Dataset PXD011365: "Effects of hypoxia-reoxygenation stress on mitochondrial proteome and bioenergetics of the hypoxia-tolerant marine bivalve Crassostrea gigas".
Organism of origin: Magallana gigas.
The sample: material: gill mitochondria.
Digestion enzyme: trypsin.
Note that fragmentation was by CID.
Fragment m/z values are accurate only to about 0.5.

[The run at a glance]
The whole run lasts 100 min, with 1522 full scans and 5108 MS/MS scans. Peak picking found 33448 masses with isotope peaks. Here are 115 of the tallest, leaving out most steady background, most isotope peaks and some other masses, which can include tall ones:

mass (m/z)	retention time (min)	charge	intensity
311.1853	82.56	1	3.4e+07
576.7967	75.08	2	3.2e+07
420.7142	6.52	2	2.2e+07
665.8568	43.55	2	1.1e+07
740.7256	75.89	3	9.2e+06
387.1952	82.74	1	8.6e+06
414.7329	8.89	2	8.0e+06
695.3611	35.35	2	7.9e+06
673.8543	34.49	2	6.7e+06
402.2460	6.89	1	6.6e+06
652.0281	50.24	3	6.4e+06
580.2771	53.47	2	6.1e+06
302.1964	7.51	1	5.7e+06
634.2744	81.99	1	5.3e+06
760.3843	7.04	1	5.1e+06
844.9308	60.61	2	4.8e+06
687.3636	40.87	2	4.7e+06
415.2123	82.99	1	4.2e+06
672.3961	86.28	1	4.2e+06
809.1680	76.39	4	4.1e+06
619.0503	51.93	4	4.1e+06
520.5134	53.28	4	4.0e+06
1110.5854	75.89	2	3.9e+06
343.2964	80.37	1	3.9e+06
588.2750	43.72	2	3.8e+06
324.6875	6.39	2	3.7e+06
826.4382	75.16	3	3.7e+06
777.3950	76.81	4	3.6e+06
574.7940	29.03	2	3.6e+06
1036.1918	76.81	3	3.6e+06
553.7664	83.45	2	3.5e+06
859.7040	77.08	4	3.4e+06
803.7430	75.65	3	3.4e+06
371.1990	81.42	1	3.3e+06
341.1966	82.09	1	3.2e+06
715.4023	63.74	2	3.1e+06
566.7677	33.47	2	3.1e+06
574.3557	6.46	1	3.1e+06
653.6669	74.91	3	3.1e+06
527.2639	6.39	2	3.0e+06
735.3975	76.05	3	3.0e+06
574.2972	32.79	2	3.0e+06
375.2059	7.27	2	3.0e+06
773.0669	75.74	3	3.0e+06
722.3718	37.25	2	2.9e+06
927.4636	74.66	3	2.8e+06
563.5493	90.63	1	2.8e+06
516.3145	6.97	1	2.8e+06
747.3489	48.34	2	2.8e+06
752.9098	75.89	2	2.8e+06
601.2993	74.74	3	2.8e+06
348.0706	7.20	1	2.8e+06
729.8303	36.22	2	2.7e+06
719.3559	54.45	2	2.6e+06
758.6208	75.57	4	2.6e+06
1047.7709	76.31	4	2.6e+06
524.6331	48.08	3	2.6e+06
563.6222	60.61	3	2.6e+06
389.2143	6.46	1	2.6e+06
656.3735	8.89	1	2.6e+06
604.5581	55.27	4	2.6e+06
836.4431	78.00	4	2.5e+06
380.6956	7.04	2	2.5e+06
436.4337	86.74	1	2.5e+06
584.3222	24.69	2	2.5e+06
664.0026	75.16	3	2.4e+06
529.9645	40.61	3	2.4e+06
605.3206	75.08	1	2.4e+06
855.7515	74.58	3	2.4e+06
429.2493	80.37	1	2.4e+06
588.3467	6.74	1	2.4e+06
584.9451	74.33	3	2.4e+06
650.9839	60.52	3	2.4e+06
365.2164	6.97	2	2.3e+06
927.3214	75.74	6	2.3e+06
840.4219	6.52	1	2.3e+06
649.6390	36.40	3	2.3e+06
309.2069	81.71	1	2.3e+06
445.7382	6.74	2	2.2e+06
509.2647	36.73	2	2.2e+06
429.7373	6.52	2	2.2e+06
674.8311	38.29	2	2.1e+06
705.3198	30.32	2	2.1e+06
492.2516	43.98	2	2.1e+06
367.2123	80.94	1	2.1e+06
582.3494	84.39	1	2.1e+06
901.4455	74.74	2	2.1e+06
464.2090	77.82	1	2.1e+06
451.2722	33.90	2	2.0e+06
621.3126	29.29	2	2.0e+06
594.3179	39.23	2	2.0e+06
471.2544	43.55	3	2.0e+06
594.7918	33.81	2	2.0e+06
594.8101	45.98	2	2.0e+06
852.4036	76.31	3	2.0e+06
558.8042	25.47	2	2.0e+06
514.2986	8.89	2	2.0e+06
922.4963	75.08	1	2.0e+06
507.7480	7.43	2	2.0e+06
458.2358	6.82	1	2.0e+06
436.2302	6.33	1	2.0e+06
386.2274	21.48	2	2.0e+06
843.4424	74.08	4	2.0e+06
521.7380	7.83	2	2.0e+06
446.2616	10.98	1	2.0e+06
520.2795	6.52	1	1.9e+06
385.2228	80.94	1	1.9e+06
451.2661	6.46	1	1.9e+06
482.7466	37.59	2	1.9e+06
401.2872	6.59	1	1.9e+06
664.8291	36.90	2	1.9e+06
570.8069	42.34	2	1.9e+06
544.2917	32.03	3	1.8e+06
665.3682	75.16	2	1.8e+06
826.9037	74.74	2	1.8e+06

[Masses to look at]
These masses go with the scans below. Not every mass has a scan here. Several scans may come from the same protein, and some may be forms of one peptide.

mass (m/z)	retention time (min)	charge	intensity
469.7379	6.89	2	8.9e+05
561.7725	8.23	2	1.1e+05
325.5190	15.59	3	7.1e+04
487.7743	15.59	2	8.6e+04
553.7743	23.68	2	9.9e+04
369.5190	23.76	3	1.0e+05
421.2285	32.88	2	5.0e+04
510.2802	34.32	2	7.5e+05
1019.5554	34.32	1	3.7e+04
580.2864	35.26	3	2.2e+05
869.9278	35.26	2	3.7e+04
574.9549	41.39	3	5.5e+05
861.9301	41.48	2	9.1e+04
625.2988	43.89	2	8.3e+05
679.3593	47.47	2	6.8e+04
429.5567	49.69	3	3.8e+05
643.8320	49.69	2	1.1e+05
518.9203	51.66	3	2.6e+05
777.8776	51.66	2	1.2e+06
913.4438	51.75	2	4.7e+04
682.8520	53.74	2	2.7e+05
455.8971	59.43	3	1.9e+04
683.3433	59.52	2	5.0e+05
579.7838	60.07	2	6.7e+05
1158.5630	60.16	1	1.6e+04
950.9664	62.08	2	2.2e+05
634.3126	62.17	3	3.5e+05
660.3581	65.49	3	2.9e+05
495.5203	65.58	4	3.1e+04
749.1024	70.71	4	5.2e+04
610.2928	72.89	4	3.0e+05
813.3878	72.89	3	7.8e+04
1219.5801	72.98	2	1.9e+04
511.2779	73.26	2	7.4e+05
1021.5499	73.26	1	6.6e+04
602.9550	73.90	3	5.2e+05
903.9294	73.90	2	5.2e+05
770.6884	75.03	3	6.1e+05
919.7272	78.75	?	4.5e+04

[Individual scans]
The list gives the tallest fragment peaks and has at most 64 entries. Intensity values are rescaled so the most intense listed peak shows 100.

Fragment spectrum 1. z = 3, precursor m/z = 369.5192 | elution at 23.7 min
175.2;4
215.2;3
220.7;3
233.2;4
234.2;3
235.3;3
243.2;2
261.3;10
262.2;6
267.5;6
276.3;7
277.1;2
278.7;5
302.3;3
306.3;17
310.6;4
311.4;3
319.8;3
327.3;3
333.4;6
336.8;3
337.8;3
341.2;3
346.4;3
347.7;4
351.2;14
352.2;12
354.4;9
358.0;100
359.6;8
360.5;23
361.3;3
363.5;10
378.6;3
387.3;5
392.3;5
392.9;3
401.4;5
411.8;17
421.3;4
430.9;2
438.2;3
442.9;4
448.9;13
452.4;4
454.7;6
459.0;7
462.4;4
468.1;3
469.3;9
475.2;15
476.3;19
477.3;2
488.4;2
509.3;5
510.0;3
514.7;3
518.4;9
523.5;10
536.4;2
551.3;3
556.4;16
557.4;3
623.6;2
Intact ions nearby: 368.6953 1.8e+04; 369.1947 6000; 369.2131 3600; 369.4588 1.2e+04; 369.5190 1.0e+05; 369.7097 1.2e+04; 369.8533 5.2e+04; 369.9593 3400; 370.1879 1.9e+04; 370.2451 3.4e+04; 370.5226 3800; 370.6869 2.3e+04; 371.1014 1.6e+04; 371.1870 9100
Possible sequences:
1. ATHLQSYMR (99%)
Protein: Aminopeptidase N (A0A8W8MFB7, Magallana gigas)
Fragment matches: y1 175.2, y2 306.3, y3 469.3, y8++ 518.4, b5 551.3, y4 556.4, y4 M+1 557.4

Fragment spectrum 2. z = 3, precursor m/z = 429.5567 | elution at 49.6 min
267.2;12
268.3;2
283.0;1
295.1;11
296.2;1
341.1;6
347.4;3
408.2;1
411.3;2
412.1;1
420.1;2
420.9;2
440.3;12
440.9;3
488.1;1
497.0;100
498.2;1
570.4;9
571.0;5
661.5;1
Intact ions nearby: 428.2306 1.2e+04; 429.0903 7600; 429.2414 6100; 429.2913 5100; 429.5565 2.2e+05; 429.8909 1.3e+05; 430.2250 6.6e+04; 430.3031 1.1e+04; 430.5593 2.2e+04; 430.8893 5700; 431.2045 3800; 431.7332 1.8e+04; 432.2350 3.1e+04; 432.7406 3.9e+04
Possible sequences:
1. FFLGEENFRK (99%)
Protein: Aminopeptidase N (A0A8W8MFB7, Magallana gigas)
Fragment matches: a2 267.2, b2 295.1, y5++ 347.4, y7++ 440.3, y8++ 497.0, y9++ 570.4

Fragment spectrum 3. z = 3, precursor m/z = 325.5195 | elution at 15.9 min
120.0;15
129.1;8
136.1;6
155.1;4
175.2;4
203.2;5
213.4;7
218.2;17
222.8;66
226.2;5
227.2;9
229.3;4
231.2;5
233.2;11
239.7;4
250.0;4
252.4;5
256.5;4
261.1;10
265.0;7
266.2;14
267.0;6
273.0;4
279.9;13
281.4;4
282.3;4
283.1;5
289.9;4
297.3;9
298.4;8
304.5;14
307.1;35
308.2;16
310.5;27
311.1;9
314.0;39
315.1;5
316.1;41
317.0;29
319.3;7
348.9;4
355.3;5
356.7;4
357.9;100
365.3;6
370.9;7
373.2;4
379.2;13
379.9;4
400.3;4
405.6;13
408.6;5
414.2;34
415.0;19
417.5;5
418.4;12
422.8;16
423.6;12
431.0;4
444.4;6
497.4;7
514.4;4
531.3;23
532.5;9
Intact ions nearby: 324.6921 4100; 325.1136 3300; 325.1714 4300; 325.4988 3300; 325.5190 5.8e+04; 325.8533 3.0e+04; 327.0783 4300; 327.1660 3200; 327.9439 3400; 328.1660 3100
Possible sequences:
1. FLRNPEAK (99%)
Protein: Aminopeptidase N (A0A8W8MFB7, Magallana gigas)
Fragment matches: imm(F) 120.0, y1-H2O 129.1, y2 218.2, y4++ 222.8, b2 261.1, b4++ 266.2, y5++ 279.9, y6++ 357.9, b6++ 379.2, y7++ 414.2, b4 531.3, b4 M+1 532.5

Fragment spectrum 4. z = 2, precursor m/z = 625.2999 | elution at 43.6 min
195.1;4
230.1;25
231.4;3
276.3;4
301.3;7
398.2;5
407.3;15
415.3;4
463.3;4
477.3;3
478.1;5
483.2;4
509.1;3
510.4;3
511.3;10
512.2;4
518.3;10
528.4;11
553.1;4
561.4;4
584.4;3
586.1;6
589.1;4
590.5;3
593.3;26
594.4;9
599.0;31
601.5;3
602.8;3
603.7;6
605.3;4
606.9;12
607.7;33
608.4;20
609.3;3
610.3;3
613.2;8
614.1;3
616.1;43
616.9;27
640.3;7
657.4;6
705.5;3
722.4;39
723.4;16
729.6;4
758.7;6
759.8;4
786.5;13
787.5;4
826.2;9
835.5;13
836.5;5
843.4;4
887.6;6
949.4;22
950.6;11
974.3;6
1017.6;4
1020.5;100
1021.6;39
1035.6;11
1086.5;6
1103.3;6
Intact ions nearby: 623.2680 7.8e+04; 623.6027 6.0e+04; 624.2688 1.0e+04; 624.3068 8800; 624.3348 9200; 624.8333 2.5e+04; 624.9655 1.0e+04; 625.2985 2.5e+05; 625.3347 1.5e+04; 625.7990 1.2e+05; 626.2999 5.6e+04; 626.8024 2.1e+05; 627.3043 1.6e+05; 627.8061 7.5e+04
Possible sequences:
1. TQANIEWMEK (99%)
Protein: Aminopeptidase N (A0A8W8MFB7, Magallana gigas)
Fragment matches: b2 230.1, y2 276.3, b3 301.3, b4-NH3 398.2, y3 407.3, b4 415.3, b5-H2O 510.4, b5 528.4, y4 593.3, y4 M+1 594.4, precursor-H2O++ 616.1, b6-NH3 640.3, b6 657.4, y5 722.4, y5 M+1 723.4, b7-NH3 826.2, y6 835.5, y6 M+1 836.5, b7 843.4, y7 949.4, y7 M+1 950.6, y8 1020.5, y8 M+1 1021.6, b9-NH3 1086.5

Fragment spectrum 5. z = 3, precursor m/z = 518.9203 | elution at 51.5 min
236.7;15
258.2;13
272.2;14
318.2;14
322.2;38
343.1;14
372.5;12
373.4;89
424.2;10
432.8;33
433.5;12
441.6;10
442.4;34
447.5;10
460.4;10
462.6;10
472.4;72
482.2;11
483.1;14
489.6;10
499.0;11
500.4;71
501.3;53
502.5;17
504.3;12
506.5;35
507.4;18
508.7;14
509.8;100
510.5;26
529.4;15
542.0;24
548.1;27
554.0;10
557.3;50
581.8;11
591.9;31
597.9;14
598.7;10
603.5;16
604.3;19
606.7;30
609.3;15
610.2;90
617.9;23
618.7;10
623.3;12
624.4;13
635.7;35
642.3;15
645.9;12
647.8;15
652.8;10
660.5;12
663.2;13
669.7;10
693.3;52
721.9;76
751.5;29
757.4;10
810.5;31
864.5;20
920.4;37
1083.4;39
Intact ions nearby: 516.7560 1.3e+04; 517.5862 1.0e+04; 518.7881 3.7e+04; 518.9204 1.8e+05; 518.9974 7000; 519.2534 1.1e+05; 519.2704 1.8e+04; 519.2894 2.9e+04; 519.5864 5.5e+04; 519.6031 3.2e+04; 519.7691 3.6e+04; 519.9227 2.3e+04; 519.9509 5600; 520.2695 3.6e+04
Possible sequences:
1. GGDLVADEYYVTPR (99%)
Protein: Aminopeptidase N (A0A8W8MFB7, Magallana gigas)
Fragment matches: y2 272.2, y3 373.4, b5 442.4, y4 472.4, y9++ 557.3, b11++ 591.9, y10++ 606.7, y5 635.7, b12++ 642.3, b8 757.4, b9 920.4, b10 1083.4

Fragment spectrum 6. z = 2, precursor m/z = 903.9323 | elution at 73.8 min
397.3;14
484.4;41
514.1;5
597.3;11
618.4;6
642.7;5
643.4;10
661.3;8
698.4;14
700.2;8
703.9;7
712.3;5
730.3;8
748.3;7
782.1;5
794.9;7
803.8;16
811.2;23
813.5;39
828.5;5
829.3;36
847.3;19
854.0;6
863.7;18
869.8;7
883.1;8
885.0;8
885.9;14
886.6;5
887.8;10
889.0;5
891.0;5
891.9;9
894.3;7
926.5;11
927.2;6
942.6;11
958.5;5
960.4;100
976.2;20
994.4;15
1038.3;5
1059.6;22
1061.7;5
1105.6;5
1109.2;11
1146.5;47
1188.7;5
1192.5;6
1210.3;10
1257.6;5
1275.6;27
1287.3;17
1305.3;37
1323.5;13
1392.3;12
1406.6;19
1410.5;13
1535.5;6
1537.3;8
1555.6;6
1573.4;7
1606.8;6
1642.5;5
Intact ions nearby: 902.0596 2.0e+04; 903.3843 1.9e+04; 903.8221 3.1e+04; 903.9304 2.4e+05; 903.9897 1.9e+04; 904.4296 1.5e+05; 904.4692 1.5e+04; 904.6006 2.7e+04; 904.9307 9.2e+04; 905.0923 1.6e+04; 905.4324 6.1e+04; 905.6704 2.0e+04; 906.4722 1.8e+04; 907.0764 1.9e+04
Possible sequences:
1. TVAEMESVFDTISYSK (99%)
Protein: Aminopeptidase N (A0A8W8MFB7, Magallana gigas)
Fragment matches: y3 397.3, y4 484.4, b5-H2O 514.1, y5 597.3, b6-H2O 643.4, b6 661.3, y6 698.4, y12++ 703.9, b7-H2O 730.3, b7 748.3, y14++ 803.8, y7 813.5, b8-H2O 829.3, b8 847.3, y8 960.4, b9 994.4, y9 1059.6, b10 1109.2, y10 1146.5, b11-H2O 1192.5, b11 1210.3, y11-H2O 1257.6, y11 1275.6, b12 1323.5, y12 1406.6, b13 1410.5, y13 1535.5, b14-H2O 1555.6, y14 1606.8

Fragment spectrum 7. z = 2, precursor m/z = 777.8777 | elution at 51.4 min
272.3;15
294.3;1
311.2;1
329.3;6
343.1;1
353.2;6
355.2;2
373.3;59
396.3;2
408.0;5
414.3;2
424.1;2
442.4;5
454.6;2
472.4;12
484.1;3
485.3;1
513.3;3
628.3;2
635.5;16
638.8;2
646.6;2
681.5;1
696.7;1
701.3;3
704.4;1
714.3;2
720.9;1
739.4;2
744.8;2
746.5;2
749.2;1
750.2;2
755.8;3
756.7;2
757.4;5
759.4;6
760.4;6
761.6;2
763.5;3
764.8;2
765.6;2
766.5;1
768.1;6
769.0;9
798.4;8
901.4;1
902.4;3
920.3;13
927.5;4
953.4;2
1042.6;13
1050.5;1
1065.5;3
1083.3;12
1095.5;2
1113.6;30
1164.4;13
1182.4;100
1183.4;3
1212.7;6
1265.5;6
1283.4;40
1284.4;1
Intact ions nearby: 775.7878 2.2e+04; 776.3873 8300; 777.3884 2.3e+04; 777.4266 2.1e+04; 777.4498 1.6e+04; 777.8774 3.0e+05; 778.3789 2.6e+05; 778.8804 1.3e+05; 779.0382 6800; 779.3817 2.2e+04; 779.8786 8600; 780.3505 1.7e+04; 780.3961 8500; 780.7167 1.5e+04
Same neutral mass as scan 5, at another charge and at about the same time. Recurring here: that scan's b5, b8, b9, b10, y2, y3, y4 and y5.
Possible sequences:
1. GGDLVADEYYVTPR (99%)
Protein: Aminopeptidase N (A0A8W8MFB7, Magallana gigas)
Fragment matches: y2 272.3, y3 373.3, b5-H2O 424.1, b5 442.4, y4 472.4, b6 513.3, b7 628.3, y5 635.5, b8 757.4, precursor-H2O++ 769.0, y6 798.4, b9-H2O 902.4, b9 920.3, y7 927.5, y8 1042.6, b10-H2O 1065.5, b10 1083.3, y9-H2O 1095.5, y9 1113.6, b11-H2O 1164.4, b11 1182.4, b11 M+1 1183.4, y10 1212.7, b12-H2O 1265.5, b12 1283.4, b12 M+1 1284.4

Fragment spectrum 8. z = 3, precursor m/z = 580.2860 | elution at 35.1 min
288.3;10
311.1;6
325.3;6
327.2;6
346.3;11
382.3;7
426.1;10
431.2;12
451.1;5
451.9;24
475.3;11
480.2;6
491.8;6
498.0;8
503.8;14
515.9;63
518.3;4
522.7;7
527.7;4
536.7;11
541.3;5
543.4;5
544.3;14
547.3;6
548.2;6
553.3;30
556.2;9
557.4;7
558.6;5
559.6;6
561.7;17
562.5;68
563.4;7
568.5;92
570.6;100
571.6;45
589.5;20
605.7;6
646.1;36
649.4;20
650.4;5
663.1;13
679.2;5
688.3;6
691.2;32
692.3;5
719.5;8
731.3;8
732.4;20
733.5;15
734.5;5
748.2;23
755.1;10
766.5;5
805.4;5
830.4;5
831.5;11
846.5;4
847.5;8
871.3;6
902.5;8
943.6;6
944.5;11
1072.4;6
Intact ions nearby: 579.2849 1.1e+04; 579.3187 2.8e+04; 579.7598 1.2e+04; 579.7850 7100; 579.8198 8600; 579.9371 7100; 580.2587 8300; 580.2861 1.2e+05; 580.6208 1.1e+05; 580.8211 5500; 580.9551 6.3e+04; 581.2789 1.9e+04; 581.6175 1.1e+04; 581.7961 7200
Possible sequences:
1. ETAM[+15.9949]LFKPGVSSEGNR (99%)
Protein: Aminopeptidase N (A0A8W8MFB7, Magallana gigas)
Fragment matches: y3 346.3, y12+++ or b4-H2O 431.2, y9++ 451.9, y4 475.3, y14+++ 503.8, y10++ 515.9, b5-H2O or y5-H2O 544.3, y5 or b5 562.5, y11++ or b11++ 589.5, y12++ 646.1, y6 649.4, y6 M+1 650.4, y13++ 719.5, y14++ 755.1, y9 902.5

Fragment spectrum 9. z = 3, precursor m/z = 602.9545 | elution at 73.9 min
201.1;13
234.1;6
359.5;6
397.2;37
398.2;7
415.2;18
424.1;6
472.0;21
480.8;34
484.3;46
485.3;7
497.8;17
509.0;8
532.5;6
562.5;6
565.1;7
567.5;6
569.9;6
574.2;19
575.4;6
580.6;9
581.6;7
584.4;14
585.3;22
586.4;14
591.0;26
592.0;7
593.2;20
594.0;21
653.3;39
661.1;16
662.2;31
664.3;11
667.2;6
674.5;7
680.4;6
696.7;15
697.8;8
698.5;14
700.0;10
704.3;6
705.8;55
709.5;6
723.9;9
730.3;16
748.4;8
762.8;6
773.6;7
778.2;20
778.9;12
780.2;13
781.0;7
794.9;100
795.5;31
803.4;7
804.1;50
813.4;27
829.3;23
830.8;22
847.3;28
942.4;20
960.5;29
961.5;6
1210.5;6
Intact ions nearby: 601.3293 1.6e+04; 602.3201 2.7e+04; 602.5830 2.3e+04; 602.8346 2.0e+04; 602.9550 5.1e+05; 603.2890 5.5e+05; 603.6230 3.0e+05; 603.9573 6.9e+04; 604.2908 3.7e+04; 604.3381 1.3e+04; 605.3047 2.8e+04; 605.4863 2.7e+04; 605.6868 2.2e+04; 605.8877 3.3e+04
Same neutral mass as scan 6, in a different charge state and at about the same time. Recurring here: that scan's b8, b11, y3, y4, y7, y8, y12++ and y14++.
Possible sequences:
1. TVAEMESVFDTISYSK (99%)
Protein: Aminopeptidase N (A0A8W8MFB7, Magallana gigas)
Fragment matches: b2 201.1, y2 234.1, y3 397.2, y3 M+1 398.2, b8-H2O++ 415.2, b8++ 424.1, y8++ 480.8, y4 484.3, y4 M+1 485.3, b9++ 497.8, y10++ 574.2, b12-H2O++ 653.3, b12++ 662.2, y6-H2O 680.4, b13-H2O++ 696.7, y12++ 704.3, b13++ 705.8, b7-H2O 730.3, b7 748.4, y14-H2O++ 794.9, y14++ 804.1, y7 813.4, b15++ 830.8, b8 847.3, y8-H2O 942.4, y8 960.5, y8 M+1 961.5, b11 1210.5

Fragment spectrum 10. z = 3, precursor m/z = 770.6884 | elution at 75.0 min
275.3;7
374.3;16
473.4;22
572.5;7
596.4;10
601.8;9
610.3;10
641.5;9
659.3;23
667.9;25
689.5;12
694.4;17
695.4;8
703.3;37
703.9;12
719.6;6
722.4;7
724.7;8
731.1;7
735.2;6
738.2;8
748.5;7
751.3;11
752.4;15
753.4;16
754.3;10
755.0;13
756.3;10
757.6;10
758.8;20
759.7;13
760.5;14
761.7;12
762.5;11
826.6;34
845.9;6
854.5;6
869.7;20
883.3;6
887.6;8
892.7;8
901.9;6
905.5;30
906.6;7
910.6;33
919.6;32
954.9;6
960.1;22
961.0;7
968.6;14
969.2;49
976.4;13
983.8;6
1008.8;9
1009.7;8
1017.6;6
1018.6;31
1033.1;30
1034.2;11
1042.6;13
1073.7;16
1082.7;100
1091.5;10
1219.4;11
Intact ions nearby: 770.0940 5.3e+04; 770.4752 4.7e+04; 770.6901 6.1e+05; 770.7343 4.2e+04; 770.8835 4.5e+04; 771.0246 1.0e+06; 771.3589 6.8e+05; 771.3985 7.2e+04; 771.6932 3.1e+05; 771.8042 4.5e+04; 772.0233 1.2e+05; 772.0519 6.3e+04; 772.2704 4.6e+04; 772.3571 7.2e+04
Possible sequences:
1. YGNAFHDDLWDAMDSVVVQK (99%)
Protein: Aminopeptidase N (A0A8W8MFB7, Magallana gigas)
Fragment matches: y2 275.3, y3 374.3, y4 473.4, y5 572.5, b10++ 610.3, y6-H2O 641.5, y6 659.3, b11++ 667.9, b12-H2O++ 694.4, b12++ 703.3, y13++ 753.4, y7-H2O 756.3, b14++ 826.6, y8 905.5, y8 M+1 906.6, b16-H2O++ 910.6, b16++ 919.6, b17-H2O++ 960.1, b17++ 969.2, y9 976.4, b18++ 1018.6, b9 1033.1, b9 M+1 1034.2, b19++ 1082.7, y10 1091.5, b10 1219.4

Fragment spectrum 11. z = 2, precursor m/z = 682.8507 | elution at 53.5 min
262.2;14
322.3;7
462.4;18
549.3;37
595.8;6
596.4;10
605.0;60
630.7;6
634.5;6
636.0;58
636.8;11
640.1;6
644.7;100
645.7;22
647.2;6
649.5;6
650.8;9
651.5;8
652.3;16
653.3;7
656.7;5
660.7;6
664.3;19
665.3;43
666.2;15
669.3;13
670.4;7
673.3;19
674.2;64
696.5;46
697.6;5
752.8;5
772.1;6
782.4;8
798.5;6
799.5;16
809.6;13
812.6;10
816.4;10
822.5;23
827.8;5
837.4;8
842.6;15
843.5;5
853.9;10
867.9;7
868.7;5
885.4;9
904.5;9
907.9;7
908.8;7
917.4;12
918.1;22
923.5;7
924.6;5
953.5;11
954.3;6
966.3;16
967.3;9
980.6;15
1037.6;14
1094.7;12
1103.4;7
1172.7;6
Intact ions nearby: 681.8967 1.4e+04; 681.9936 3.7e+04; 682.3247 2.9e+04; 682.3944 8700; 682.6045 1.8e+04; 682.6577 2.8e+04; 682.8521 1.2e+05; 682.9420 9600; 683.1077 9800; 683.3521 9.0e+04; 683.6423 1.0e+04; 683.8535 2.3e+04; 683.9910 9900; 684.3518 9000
Possible sequences:
1. GVNGGGNLFSSLSR (99%)
Protein: Aminopeptidase N (A0A8W8MFB7, Magallana gigas)
Fragment matches: y2 262.2, y4 462.4, y5 549.3, y12++ 605.0, b8-NH3 652.3, b8-NH3 M+1 653.3, b8 669.3, b8 M+1 670.4, precursor-H2O++ 674.2, y6 696.5, y6 M+1 697.6, b9-H2O 798.5, b9-NH3 799.5, y7 809.6, b9 816.4, b10-H2O 885.4, y8 923.5, y8 M+1 924.6, y9 980.6, y10 1037.6, y11 1094.7, b13-H2O 1172.7

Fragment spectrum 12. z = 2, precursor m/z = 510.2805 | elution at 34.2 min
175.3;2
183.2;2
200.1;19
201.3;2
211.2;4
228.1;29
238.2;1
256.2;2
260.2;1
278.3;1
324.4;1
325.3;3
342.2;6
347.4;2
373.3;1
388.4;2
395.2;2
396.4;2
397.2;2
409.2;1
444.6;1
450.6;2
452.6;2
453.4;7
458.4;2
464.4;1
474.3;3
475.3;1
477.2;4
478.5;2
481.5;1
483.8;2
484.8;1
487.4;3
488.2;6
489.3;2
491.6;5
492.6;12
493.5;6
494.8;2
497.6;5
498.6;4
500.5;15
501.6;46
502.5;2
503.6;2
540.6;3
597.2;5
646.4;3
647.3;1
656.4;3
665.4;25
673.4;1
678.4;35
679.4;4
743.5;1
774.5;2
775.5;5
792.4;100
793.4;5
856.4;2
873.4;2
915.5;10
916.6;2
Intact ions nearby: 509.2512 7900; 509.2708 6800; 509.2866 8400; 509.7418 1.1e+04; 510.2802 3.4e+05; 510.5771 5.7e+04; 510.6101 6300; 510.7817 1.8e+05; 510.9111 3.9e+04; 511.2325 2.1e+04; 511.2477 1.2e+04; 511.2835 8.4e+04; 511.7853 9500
Possible sequences:
1. NLNYPASIK (99%)
Protein: Aminopeptidase N (A0A8W8MFB7, Magallana gigas)
Fragment matches: a2 200.1, b2-NH3 211.2, b2 228.1, b3-NH3 325.3, b3 342.2, y8++ 453.4, b4-NH3 488.2, b4-NH3 M+1 489.3, precursor-H2O++ 501.6, b6-NH3 656.4, y6 678.4, y6 M+1 679.4, y7-H2O 774.5, y7-NH3 775.5, y7 792.4, y7 M+1 793.4, b8-NH3 856.4, b8 873.4

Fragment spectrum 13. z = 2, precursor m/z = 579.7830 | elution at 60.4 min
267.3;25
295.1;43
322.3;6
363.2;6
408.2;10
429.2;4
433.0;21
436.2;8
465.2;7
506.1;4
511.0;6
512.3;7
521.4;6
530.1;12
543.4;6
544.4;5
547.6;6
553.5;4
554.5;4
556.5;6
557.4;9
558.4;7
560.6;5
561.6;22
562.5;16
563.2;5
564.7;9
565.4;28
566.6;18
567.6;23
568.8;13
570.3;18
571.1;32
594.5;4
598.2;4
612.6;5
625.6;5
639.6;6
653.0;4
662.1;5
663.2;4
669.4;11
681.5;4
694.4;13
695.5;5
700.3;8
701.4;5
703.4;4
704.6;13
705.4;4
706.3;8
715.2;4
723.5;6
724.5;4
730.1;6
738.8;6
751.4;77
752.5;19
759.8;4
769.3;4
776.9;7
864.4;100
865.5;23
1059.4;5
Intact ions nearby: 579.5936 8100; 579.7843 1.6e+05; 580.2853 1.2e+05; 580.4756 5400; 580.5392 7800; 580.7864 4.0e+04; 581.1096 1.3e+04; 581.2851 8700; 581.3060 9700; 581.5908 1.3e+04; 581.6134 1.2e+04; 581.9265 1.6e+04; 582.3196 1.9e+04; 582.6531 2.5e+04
Possible sequences:
1. FFLGEENFR (99%)
Protein: Aminopeptidase N (A0A8W8MFB7, Magallana gigas)
Fragment matches: a2 267.3, b2 295.1, y2 322.3, b3 408.2, y7++ 433.0, y3 436.2, b4 465.2, y4 565.4, precursor-H2O++ 571.1, b5 594.5, y5 694.4, b6 723.5, b6 M+1 724.5, y6 751.4, y6 M+1 752.5, y7 864.4, y7 M+1 865.5

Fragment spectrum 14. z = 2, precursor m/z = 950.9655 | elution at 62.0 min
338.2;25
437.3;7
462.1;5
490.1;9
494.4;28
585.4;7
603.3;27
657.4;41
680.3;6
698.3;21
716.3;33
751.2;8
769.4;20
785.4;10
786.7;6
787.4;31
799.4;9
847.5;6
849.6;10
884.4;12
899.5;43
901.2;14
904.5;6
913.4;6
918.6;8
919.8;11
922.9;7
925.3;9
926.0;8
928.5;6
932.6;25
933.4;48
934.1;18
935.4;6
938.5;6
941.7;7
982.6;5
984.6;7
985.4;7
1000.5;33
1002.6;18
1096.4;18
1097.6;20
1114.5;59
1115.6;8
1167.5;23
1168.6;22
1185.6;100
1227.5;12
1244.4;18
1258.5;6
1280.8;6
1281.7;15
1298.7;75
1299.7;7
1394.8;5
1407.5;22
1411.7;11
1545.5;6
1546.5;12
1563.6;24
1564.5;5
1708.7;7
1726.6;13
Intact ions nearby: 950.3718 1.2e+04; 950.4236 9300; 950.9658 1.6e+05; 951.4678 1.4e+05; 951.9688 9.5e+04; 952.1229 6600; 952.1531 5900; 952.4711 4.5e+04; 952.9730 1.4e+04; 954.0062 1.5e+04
Possible sequences:
1. TSDWIIANTNQYGVYR (99%)
Protein: Aminopeptidase N (A0A8W8MFB7, Magallana gigas)
Fragment matches: y2 338.2, y3 437.3, a4 462.1, b4 490.1, y4 494.4, b5-H2O 585.4, b5 603.3, y5 657.4, b6-H2O 698.3, b6 716.3, b7-H2O 769.4, y6 785.4, b7 787.4, y13++ 799.4, b8-NH3 884.4, y7 899.5, y8-H2O 982.6, y8 1000.5, b9 1002.6, y9-H2O 1096.4, y9-NH3 1097.6, y9 1114.5, y9 M+1 1115.6, y10-H2O 1167.5, y10 1185.6, b11-NH3 1227.5, b11 1244.4, y11-NH3 1281.7, y11 1298.7, y11 M+1 1299.7, y12-NH3 1394.8, b12 1407.5, y12 1411.7, b15-H2O 1708.7

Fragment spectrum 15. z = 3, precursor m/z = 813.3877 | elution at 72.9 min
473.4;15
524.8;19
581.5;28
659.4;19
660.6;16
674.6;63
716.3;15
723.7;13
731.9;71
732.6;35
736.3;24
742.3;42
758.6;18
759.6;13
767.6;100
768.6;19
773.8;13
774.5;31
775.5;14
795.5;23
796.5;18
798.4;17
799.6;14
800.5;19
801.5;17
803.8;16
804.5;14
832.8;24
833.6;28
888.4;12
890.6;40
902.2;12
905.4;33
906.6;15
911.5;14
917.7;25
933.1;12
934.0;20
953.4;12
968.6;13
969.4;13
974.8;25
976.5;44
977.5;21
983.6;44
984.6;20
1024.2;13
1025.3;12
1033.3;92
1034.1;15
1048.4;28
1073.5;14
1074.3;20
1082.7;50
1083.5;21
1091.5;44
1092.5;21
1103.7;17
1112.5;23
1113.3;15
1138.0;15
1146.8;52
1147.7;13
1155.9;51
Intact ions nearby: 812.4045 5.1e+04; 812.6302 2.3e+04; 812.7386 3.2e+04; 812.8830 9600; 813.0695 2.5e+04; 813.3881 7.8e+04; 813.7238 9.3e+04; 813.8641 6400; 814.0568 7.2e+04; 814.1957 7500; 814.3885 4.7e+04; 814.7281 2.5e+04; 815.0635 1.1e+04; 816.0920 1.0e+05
Against scan 10, this peptide measures about 128.10 Da heavier. The peaks in common include that scan's y4, y6, y8, y9 and y10. Shifted by that mass, divided by the ion's charge: scan 10's b10++ to 674.6 (b11++ here), b11++ to 731.9 (b12++ here), b12++ to 767.6 (b13++ here), b14++ to 890.6 (b15++ here), b16++ to 983.6 (b17++ here).
Possible sequences:
1. KYGNAFHDDLWDAMDSVVVQK (99%)
Protein: Aminopeptidase N (A0A8W8MFB7, Magallana gigas)
Fragment matches: y4 473.4, b9++ 524.8, b10++ 581.5, y6 659.4, b11++ 674.6, b12++ 731.9, b13++ 767.6, y7 774.5, y7 M+1 775.5, b14++ 832.8, y8-NH3 888.4, b15++ 890.6, y8 905.4, y8 M+1 906.6, b16++ 934.0, y16++ 953.4, y9 976.5, y9 M+1 977.5, b17++ 983.6, b18++ 1033.3, b9 1048.4, y19++ 1074.3, b19++ 1082.7, y10 1091.5, y10 M+1 1092.5, b20++ 1146.8, y20++ 1155.9

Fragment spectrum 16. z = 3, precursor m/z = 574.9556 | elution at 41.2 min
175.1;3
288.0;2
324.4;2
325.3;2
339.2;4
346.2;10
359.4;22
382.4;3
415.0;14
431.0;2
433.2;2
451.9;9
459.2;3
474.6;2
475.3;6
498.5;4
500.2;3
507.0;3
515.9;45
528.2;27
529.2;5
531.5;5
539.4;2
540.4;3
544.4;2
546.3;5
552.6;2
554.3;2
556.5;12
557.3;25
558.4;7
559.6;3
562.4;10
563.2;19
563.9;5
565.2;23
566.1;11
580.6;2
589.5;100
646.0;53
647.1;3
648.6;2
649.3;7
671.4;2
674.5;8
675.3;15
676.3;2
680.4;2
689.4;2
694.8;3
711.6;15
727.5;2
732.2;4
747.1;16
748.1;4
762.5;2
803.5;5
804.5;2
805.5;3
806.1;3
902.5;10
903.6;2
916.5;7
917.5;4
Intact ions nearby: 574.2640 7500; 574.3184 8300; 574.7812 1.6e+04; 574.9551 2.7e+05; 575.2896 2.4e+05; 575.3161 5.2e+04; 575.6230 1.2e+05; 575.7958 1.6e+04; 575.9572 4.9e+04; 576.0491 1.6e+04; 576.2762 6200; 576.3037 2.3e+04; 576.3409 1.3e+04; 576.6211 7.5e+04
Relative to scan 8, this peptide measures about 15.99 Da lighter. Shared peaks include scan 8's y3, y4, y6, y9, y9++, y10++ and y12++. Moved by the same mass, divided by the ion's charge: that scan's y13++ to 711.6, y14++ to 747.1.
Possible sequences:
1. ETAMLFKPGVSSEGNR (99%)
Protein: Aminopeptidase N (A0A8W8MFB7, Magallana gigas)
Fragment matches: y1 175.1, y3 346.2, b4 433.2, y9++ 451.9, y4 475.3, y10++ 515.9, y5-H2O 544.4, b5 546.3, y5 562.4, y11++ 589.5, y12++ 646.0, y6 649.3, b6-H2O 675.3, b6-H2O M+1 676.3, y13++ 711.6, y14++ 747.1, b7-H2O 803.5, b7-H2O M+1 804.5, y8 805.5, y9 902.5, y9 M+1 903.6

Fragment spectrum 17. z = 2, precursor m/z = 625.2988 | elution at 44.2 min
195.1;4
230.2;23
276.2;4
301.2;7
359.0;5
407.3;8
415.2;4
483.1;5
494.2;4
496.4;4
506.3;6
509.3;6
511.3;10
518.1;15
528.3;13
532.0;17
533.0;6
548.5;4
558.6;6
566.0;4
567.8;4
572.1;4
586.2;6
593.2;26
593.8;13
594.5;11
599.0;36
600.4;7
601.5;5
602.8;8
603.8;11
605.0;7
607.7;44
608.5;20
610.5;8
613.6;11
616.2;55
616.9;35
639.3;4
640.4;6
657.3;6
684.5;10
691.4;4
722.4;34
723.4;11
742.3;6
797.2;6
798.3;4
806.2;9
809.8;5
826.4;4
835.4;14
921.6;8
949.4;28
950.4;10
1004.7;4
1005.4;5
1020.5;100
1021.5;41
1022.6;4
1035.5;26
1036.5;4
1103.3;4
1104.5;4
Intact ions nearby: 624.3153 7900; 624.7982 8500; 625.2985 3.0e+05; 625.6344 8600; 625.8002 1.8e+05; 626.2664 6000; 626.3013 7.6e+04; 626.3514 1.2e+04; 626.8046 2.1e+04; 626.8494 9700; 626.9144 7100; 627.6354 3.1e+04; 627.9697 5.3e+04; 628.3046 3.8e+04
The same precursor as scan 4. The peaks in common include that scan's b6, y2, y3, y4, y5, y6, y7 and y8.
Possible sequences:
1. TQANIEWMEK (99%)
Protein: Aminopeptidase N (A0A8W8MFB7, Magallana gigas)
Fragment matches: b2 230.2, y2 276.2, b3 301.2, y3 407.3, b4 415.2, b5-NH3 511.3, b5 528.3, y4 593.2, precursor-H2O++ 616.2, b6-H2O 639.3, b6-NH3 640.4, b6 657.3, y5 722.4, y5 M+1 723.4, b7-NH3 826.4, y6 835.4, y7 949.4, y7 M+1 950.4, y8 1020.5, y8 M+1 1021.5

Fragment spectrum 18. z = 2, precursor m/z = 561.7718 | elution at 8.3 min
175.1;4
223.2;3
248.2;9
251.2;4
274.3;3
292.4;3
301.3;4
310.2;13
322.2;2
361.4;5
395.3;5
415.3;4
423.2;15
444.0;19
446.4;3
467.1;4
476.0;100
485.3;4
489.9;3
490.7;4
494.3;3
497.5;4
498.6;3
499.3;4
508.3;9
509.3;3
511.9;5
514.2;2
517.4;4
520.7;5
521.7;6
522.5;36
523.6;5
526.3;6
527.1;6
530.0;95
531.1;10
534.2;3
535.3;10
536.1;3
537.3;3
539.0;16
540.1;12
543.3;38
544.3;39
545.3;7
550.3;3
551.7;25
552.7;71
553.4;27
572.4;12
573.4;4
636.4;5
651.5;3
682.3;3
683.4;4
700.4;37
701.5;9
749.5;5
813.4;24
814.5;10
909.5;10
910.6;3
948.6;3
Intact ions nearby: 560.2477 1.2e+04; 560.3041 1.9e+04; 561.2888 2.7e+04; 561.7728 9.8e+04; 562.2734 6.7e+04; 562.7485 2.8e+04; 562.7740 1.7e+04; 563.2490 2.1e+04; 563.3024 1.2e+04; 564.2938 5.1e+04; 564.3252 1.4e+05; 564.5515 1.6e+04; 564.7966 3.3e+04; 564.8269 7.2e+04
Compared with scan 1, the neutral mass is about 15.99 Da heavier. Recurring here: scan 1's y1. Shifted by that mass: that scan's y2 to 322.2, y3 to 485.3, y4 to 572.4.
Possible sequences:
1. ATHLQSYM[+15.9949]R (99%)
Protein: Aminopeptidase N (A0A8W8MFB7, Magallana gigas)
Fragment matches: y1 175.1, b3 310.2, y2 322.2, b4 423.2, y7++ 476.0, y3 485.3, precursor-H2O++ 552.7, y4 572.4, y4 M+1 573.4, y5-H2O 682.3, y5-NH3 683.4, y5 700.4, y5 M+1 701.5, y6 813.4, y6 M+1 814.5, b8 948.6

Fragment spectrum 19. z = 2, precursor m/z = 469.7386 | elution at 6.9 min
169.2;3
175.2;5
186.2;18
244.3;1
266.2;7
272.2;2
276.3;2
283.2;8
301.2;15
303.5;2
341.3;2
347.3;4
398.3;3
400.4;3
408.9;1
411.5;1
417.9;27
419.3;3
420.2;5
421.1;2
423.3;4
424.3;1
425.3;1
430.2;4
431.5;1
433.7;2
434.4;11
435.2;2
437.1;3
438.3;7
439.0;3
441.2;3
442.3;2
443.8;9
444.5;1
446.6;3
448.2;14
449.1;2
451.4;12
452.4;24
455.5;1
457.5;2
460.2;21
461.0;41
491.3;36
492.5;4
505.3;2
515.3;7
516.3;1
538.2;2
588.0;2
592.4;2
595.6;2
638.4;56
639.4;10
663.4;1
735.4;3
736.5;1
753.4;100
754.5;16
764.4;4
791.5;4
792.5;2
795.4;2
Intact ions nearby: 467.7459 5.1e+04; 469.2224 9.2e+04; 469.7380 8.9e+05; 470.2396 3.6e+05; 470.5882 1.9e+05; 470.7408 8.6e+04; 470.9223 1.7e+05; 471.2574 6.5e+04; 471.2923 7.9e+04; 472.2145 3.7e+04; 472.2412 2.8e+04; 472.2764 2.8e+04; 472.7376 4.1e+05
Possible sequences:
1. GKDFGSATR (99%)
Protein: Aminopeptidase N (A0A8W8MFB7, Magallana gigas)
Fragment matches: b2-NH3 169.2, y1 175.2, b2 186.2, y2 276.3, b3-H2O 283.2, b3 301.2, y3 347.3, b4-H2O 430.2, y4 434.4, y4 M+1 435.2, b4 448.2, b4 M+1 449.1, precursor-H2O++ 461.0, y5 491.3, y5 M+1 492.5, y6 638.4, y6 M+1 639.4, y7-H2O 735.4, y7-H2O M+1 736.5, y7 753.4, y7 M+1 754.5, b8 764.4

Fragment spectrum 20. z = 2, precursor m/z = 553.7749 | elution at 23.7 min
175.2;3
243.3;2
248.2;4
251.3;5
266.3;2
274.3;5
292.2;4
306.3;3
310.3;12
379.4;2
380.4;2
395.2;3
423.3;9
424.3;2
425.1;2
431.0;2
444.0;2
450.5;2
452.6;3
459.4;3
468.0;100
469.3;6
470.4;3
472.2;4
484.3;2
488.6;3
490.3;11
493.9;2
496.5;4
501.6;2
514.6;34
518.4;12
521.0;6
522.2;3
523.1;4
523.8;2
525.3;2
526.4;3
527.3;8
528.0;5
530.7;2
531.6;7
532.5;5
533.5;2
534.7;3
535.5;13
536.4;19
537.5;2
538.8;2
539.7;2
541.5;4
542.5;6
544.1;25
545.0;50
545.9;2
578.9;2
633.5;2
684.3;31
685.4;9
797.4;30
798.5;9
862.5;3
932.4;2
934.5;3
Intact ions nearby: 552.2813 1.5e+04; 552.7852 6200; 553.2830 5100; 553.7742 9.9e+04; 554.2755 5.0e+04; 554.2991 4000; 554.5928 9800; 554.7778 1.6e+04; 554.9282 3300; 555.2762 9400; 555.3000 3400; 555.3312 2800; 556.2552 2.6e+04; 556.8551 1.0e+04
The same neutral mass as scan 1, in a different charge state and at about the same time. Shared peaks include scan 1's y1, y2, y3 and y8++.
Possible sequences:
1. ATHLQSYMR (99%)
Protein: Aminopeptidase N (A0A8W8MFB7, Magallana gigas)
Fragment matches: y1 175.2, b3-H2O 292.2, y2 306.3, b3 310.3, a4 395.2, b4 423.3, b4 M+1 424.3, y7++ 468.0, y3 469.3, y8++ 518.4, precursor-H2O++ 545.0, y5 684.3, y5 M+1 685.4, y6 797.4, y6 M+1 798.5, b8 932.4, y7 934.5

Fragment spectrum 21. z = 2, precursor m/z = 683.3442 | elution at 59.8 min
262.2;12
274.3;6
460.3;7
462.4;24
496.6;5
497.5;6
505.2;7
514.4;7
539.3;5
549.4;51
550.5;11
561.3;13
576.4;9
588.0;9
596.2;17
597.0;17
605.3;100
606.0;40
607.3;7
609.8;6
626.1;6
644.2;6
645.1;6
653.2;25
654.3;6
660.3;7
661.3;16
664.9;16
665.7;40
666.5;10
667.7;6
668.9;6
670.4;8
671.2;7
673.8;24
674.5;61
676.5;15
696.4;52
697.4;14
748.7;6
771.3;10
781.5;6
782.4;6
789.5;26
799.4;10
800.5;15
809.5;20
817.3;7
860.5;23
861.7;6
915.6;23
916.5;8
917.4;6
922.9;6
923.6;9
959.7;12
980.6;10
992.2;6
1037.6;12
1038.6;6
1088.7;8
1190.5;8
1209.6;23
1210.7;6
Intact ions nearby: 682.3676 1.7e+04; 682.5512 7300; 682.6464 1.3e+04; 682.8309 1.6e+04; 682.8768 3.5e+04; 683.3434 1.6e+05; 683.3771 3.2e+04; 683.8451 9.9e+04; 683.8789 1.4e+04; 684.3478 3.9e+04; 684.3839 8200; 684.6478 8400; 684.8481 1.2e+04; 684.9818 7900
Compared with scan 11, the neutral mass is about 0.99 Da heavier. Recurring here: that scan's y4, y5, y6, y7, y8, y9, y10 and y12++.
Possible sequences:
1. GVN[+0.9840]GGGNLFSSLSR (95%)
Protein: Aminopeptidase N (A0A8W8MFB7, Magallana gigas)
Fragment matches: y2 262.2, y4 462.4, y5 549.4, y5 M+1 550.5, y12++ 605.3, b8 670.4, precursor-H2O++ 674.5, y6 696.4, y6 M+1 697.4, a9 789.5, b9-H2O 799.4, y7 809.5, b9 817.3, y8 923.6, y9 980.6, y10 1037.6, y10 M+1 1038.6, y12 1209.6, y12 M+1 1210.7

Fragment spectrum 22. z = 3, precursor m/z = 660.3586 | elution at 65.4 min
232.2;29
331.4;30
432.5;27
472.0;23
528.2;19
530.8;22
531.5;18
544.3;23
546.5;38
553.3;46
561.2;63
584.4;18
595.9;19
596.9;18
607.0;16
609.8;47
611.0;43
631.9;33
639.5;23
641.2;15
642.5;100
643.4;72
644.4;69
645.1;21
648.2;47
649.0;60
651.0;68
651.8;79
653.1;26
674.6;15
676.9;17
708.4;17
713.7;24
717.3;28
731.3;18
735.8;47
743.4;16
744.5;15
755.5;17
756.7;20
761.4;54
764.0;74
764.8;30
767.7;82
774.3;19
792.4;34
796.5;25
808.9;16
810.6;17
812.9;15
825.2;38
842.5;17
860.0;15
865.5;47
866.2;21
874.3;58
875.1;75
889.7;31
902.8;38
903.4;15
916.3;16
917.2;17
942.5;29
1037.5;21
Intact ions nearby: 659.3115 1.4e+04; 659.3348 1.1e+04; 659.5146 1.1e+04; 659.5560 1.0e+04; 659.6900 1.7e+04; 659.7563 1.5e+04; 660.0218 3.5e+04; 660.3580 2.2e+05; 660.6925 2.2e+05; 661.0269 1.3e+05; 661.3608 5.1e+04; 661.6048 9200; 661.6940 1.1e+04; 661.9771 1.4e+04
Possible sequences:
1. KQDASSVIIYISQNTVGR (99%)
Protein: Aminopeptidase N (A0A8W8MFB7, Magallana gigas)
Fragment matches: y2 232.2, y3 331.4, y4 432.5, b9++ 472.0, y5 546.5, b10++ 553.3, b11++ 609.8, y6 674.6, b13++ or y13-NH3++ 717.3, y7-H2O 743.4, y7 761.4, b15++ 825.2, y8 or b16++ 874.3, b17++ 903.4, b9 942.5, y9 1037.5

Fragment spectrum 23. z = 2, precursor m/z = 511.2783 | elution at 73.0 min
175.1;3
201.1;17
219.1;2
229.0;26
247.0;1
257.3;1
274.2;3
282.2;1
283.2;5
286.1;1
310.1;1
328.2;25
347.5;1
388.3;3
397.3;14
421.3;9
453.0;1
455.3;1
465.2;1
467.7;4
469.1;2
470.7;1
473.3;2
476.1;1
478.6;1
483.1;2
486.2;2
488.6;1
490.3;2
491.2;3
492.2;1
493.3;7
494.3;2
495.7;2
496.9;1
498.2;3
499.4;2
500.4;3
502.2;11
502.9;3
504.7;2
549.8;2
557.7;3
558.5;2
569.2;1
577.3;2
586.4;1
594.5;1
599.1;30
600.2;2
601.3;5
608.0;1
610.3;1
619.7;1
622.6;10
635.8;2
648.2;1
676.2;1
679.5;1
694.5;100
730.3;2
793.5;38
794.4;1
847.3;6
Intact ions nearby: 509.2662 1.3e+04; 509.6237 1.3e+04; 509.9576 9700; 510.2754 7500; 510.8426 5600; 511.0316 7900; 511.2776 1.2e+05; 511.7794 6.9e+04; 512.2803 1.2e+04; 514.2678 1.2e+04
Possible sequences:
1. DLVWSFVR (98%)
Protein: Aminopeptidase N (A0A8W8MFB7, Magallana gigas)
Fragment matches: y1 175.1, a2 201.1, b2 229.0, y2 274.2, b3 328.2, y6++ 397.3, y3 421.3, y4-H2O 490.3, y4-NH3 491.2, y4-NH3 M+1 492.2, precursor-H2O++ 502.2, b5 601.3, y5 694.5, b6-H2O 730.3, y6 793.5, y6 M+1 794.4

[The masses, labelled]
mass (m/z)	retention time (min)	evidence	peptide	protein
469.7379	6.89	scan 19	GKDFGSATR	Aminopeptidase N (A0A8W8MFB7)
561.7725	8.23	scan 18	ATHLQSYM[+15.9949]R	Aminopeptidase N (A0A8W8MFB7)
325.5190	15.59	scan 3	FLRNPEAK	Aminopeptidase N (A0A8W8MFB7)
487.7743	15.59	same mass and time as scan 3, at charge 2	FLRNPEAK	Aminopeptidase N (A0A8W8MFB7)
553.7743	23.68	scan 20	ATHLQSYMR	Aminopeptidase N (A0A8W8MFB7)
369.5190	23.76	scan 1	ATHLQSYMR	Aminopeptidase N (A0A8W8MFB7)
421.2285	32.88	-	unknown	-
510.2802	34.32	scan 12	NLNYPASIK	Aminopeptidase N (A0A8W8MFB7)
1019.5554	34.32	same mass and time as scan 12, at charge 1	NLNYPASIK	Aminopeptidase N (A0A8W8MFB7)
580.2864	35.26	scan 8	ETAM[+15.9949]LFKPGVSSEGNR	Aminopeptidase N (A0A8W8MFB7)
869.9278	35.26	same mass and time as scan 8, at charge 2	ETAM[+15.9949]LFKPGVSSEGNR	Aminopeptidase N (A0A8W8MFB7)
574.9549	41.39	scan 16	ETAMLFKPGVSSEGNR	Aminopeptidase N (A0A8W8MFB7)
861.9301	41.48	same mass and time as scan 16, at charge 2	ETAMLFKPGVSSEGNR	Aminopeptidase N (A0A8W8MFB7)
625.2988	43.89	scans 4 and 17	TQANIEWMEK	Aminopeptidase N (A0A8W8MFB7)
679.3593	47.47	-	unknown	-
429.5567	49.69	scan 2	FFLGEENFRK	Aminopeptidase N (A0A8W8MFB7)
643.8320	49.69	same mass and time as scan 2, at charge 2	FFLGEENFRK	Aminopeptidase N (A0A8W8MFB7)
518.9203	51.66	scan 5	GGDLVADEYYVTPR	Aminopeptidase N (A0A8W8MFB7)
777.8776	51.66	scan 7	GGDLVADEYYVTPR	Aminopeptidase N (A0A8W8MFB7)
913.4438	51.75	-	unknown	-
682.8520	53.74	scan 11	GVNGGGNLFSSLSR	Aminopeptidase N (A0A8W8MFB7)
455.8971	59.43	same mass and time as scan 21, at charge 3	GVN[+0.9840]GGGNLFSSLSR	Aminopeptidase N (A0A8W8MFB7)
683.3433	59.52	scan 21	GVN[+0.9840]GGGNLFSSLSR	Aminopeptidase N (A0A8W8MFB7)
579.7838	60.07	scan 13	FFLGEENFR	Aminopeptidase N (A0A8W8MFB7)
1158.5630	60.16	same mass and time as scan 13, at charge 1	FFLGEENFR	Aminopeptidase N (A0A8W8MFB7)
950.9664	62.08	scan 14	TSDWIIANTNQYGVYR	Aminopeptidase N (A0A8W8MFB7)
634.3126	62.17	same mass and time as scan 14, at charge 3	TSDWIIANTNQYGVYR	Aminopeptidase N (A0A8W8MFB7)
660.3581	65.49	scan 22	KQDASSVIIYISQNTVGR	Aminopeptidase N (A0A8W8MFB7)
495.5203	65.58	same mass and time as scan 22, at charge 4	KQDASSVIIYISQNTVGR	Aminopeptidase N (A0A8W8MFB7)
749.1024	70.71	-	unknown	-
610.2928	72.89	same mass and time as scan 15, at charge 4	KYGNAFHDDLWDAMDSVVVQK	Aminopeptidase N (A0A8W8MFB7)
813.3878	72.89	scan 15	KYGNAFHDDLWDAMDSVVVQK	Aminopeptidase N (A0A8W8MFB7)
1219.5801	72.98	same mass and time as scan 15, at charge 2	KYGNAFHDDLWDAMDSVVVQK	Aminopeptidase N (A0A8W8MFB7)
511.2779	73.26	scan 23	DLVWSFVR	Aminopeptidase N (A0A8W8MFB7)
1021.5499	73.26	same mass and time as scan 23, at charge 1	DLVWSFVR	Aminopeptidase N (A0A8W8MFB7)
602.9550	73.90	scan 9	TVAEMESVFDTISYSK	Aminopeptidase N (A0A8W8MFB7)
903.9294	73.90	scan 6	TVAEMESVFDTISYSK	Aminopeptidase N (A0A8W8MFB7)
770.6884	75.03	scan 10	YGNAFHDDLWDAMDSVVVQK	Aminopeptidase N (A0A8W8MFB7)
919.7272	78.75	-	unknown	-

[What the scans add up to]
- Scans 1, 2, 3, 4, 5, 6, 7, 8, 9, 10, 11, 12, 13, 14, 15, 16, 17, 18, 19, 20, 21, 22 and 23: 16 peptides of Aminopeptidase N (A0A8W8MFB7, Magallana gigas). These scans cover residues 2685-2710, 2753-2761, 2770-2779, 2865-2878, 2981-2994, 3082-3097, 3179-3194, 3204-3213, 3223-3252, 3284-3291, 3342-3357 and 3466-3474 of its 3686 residues.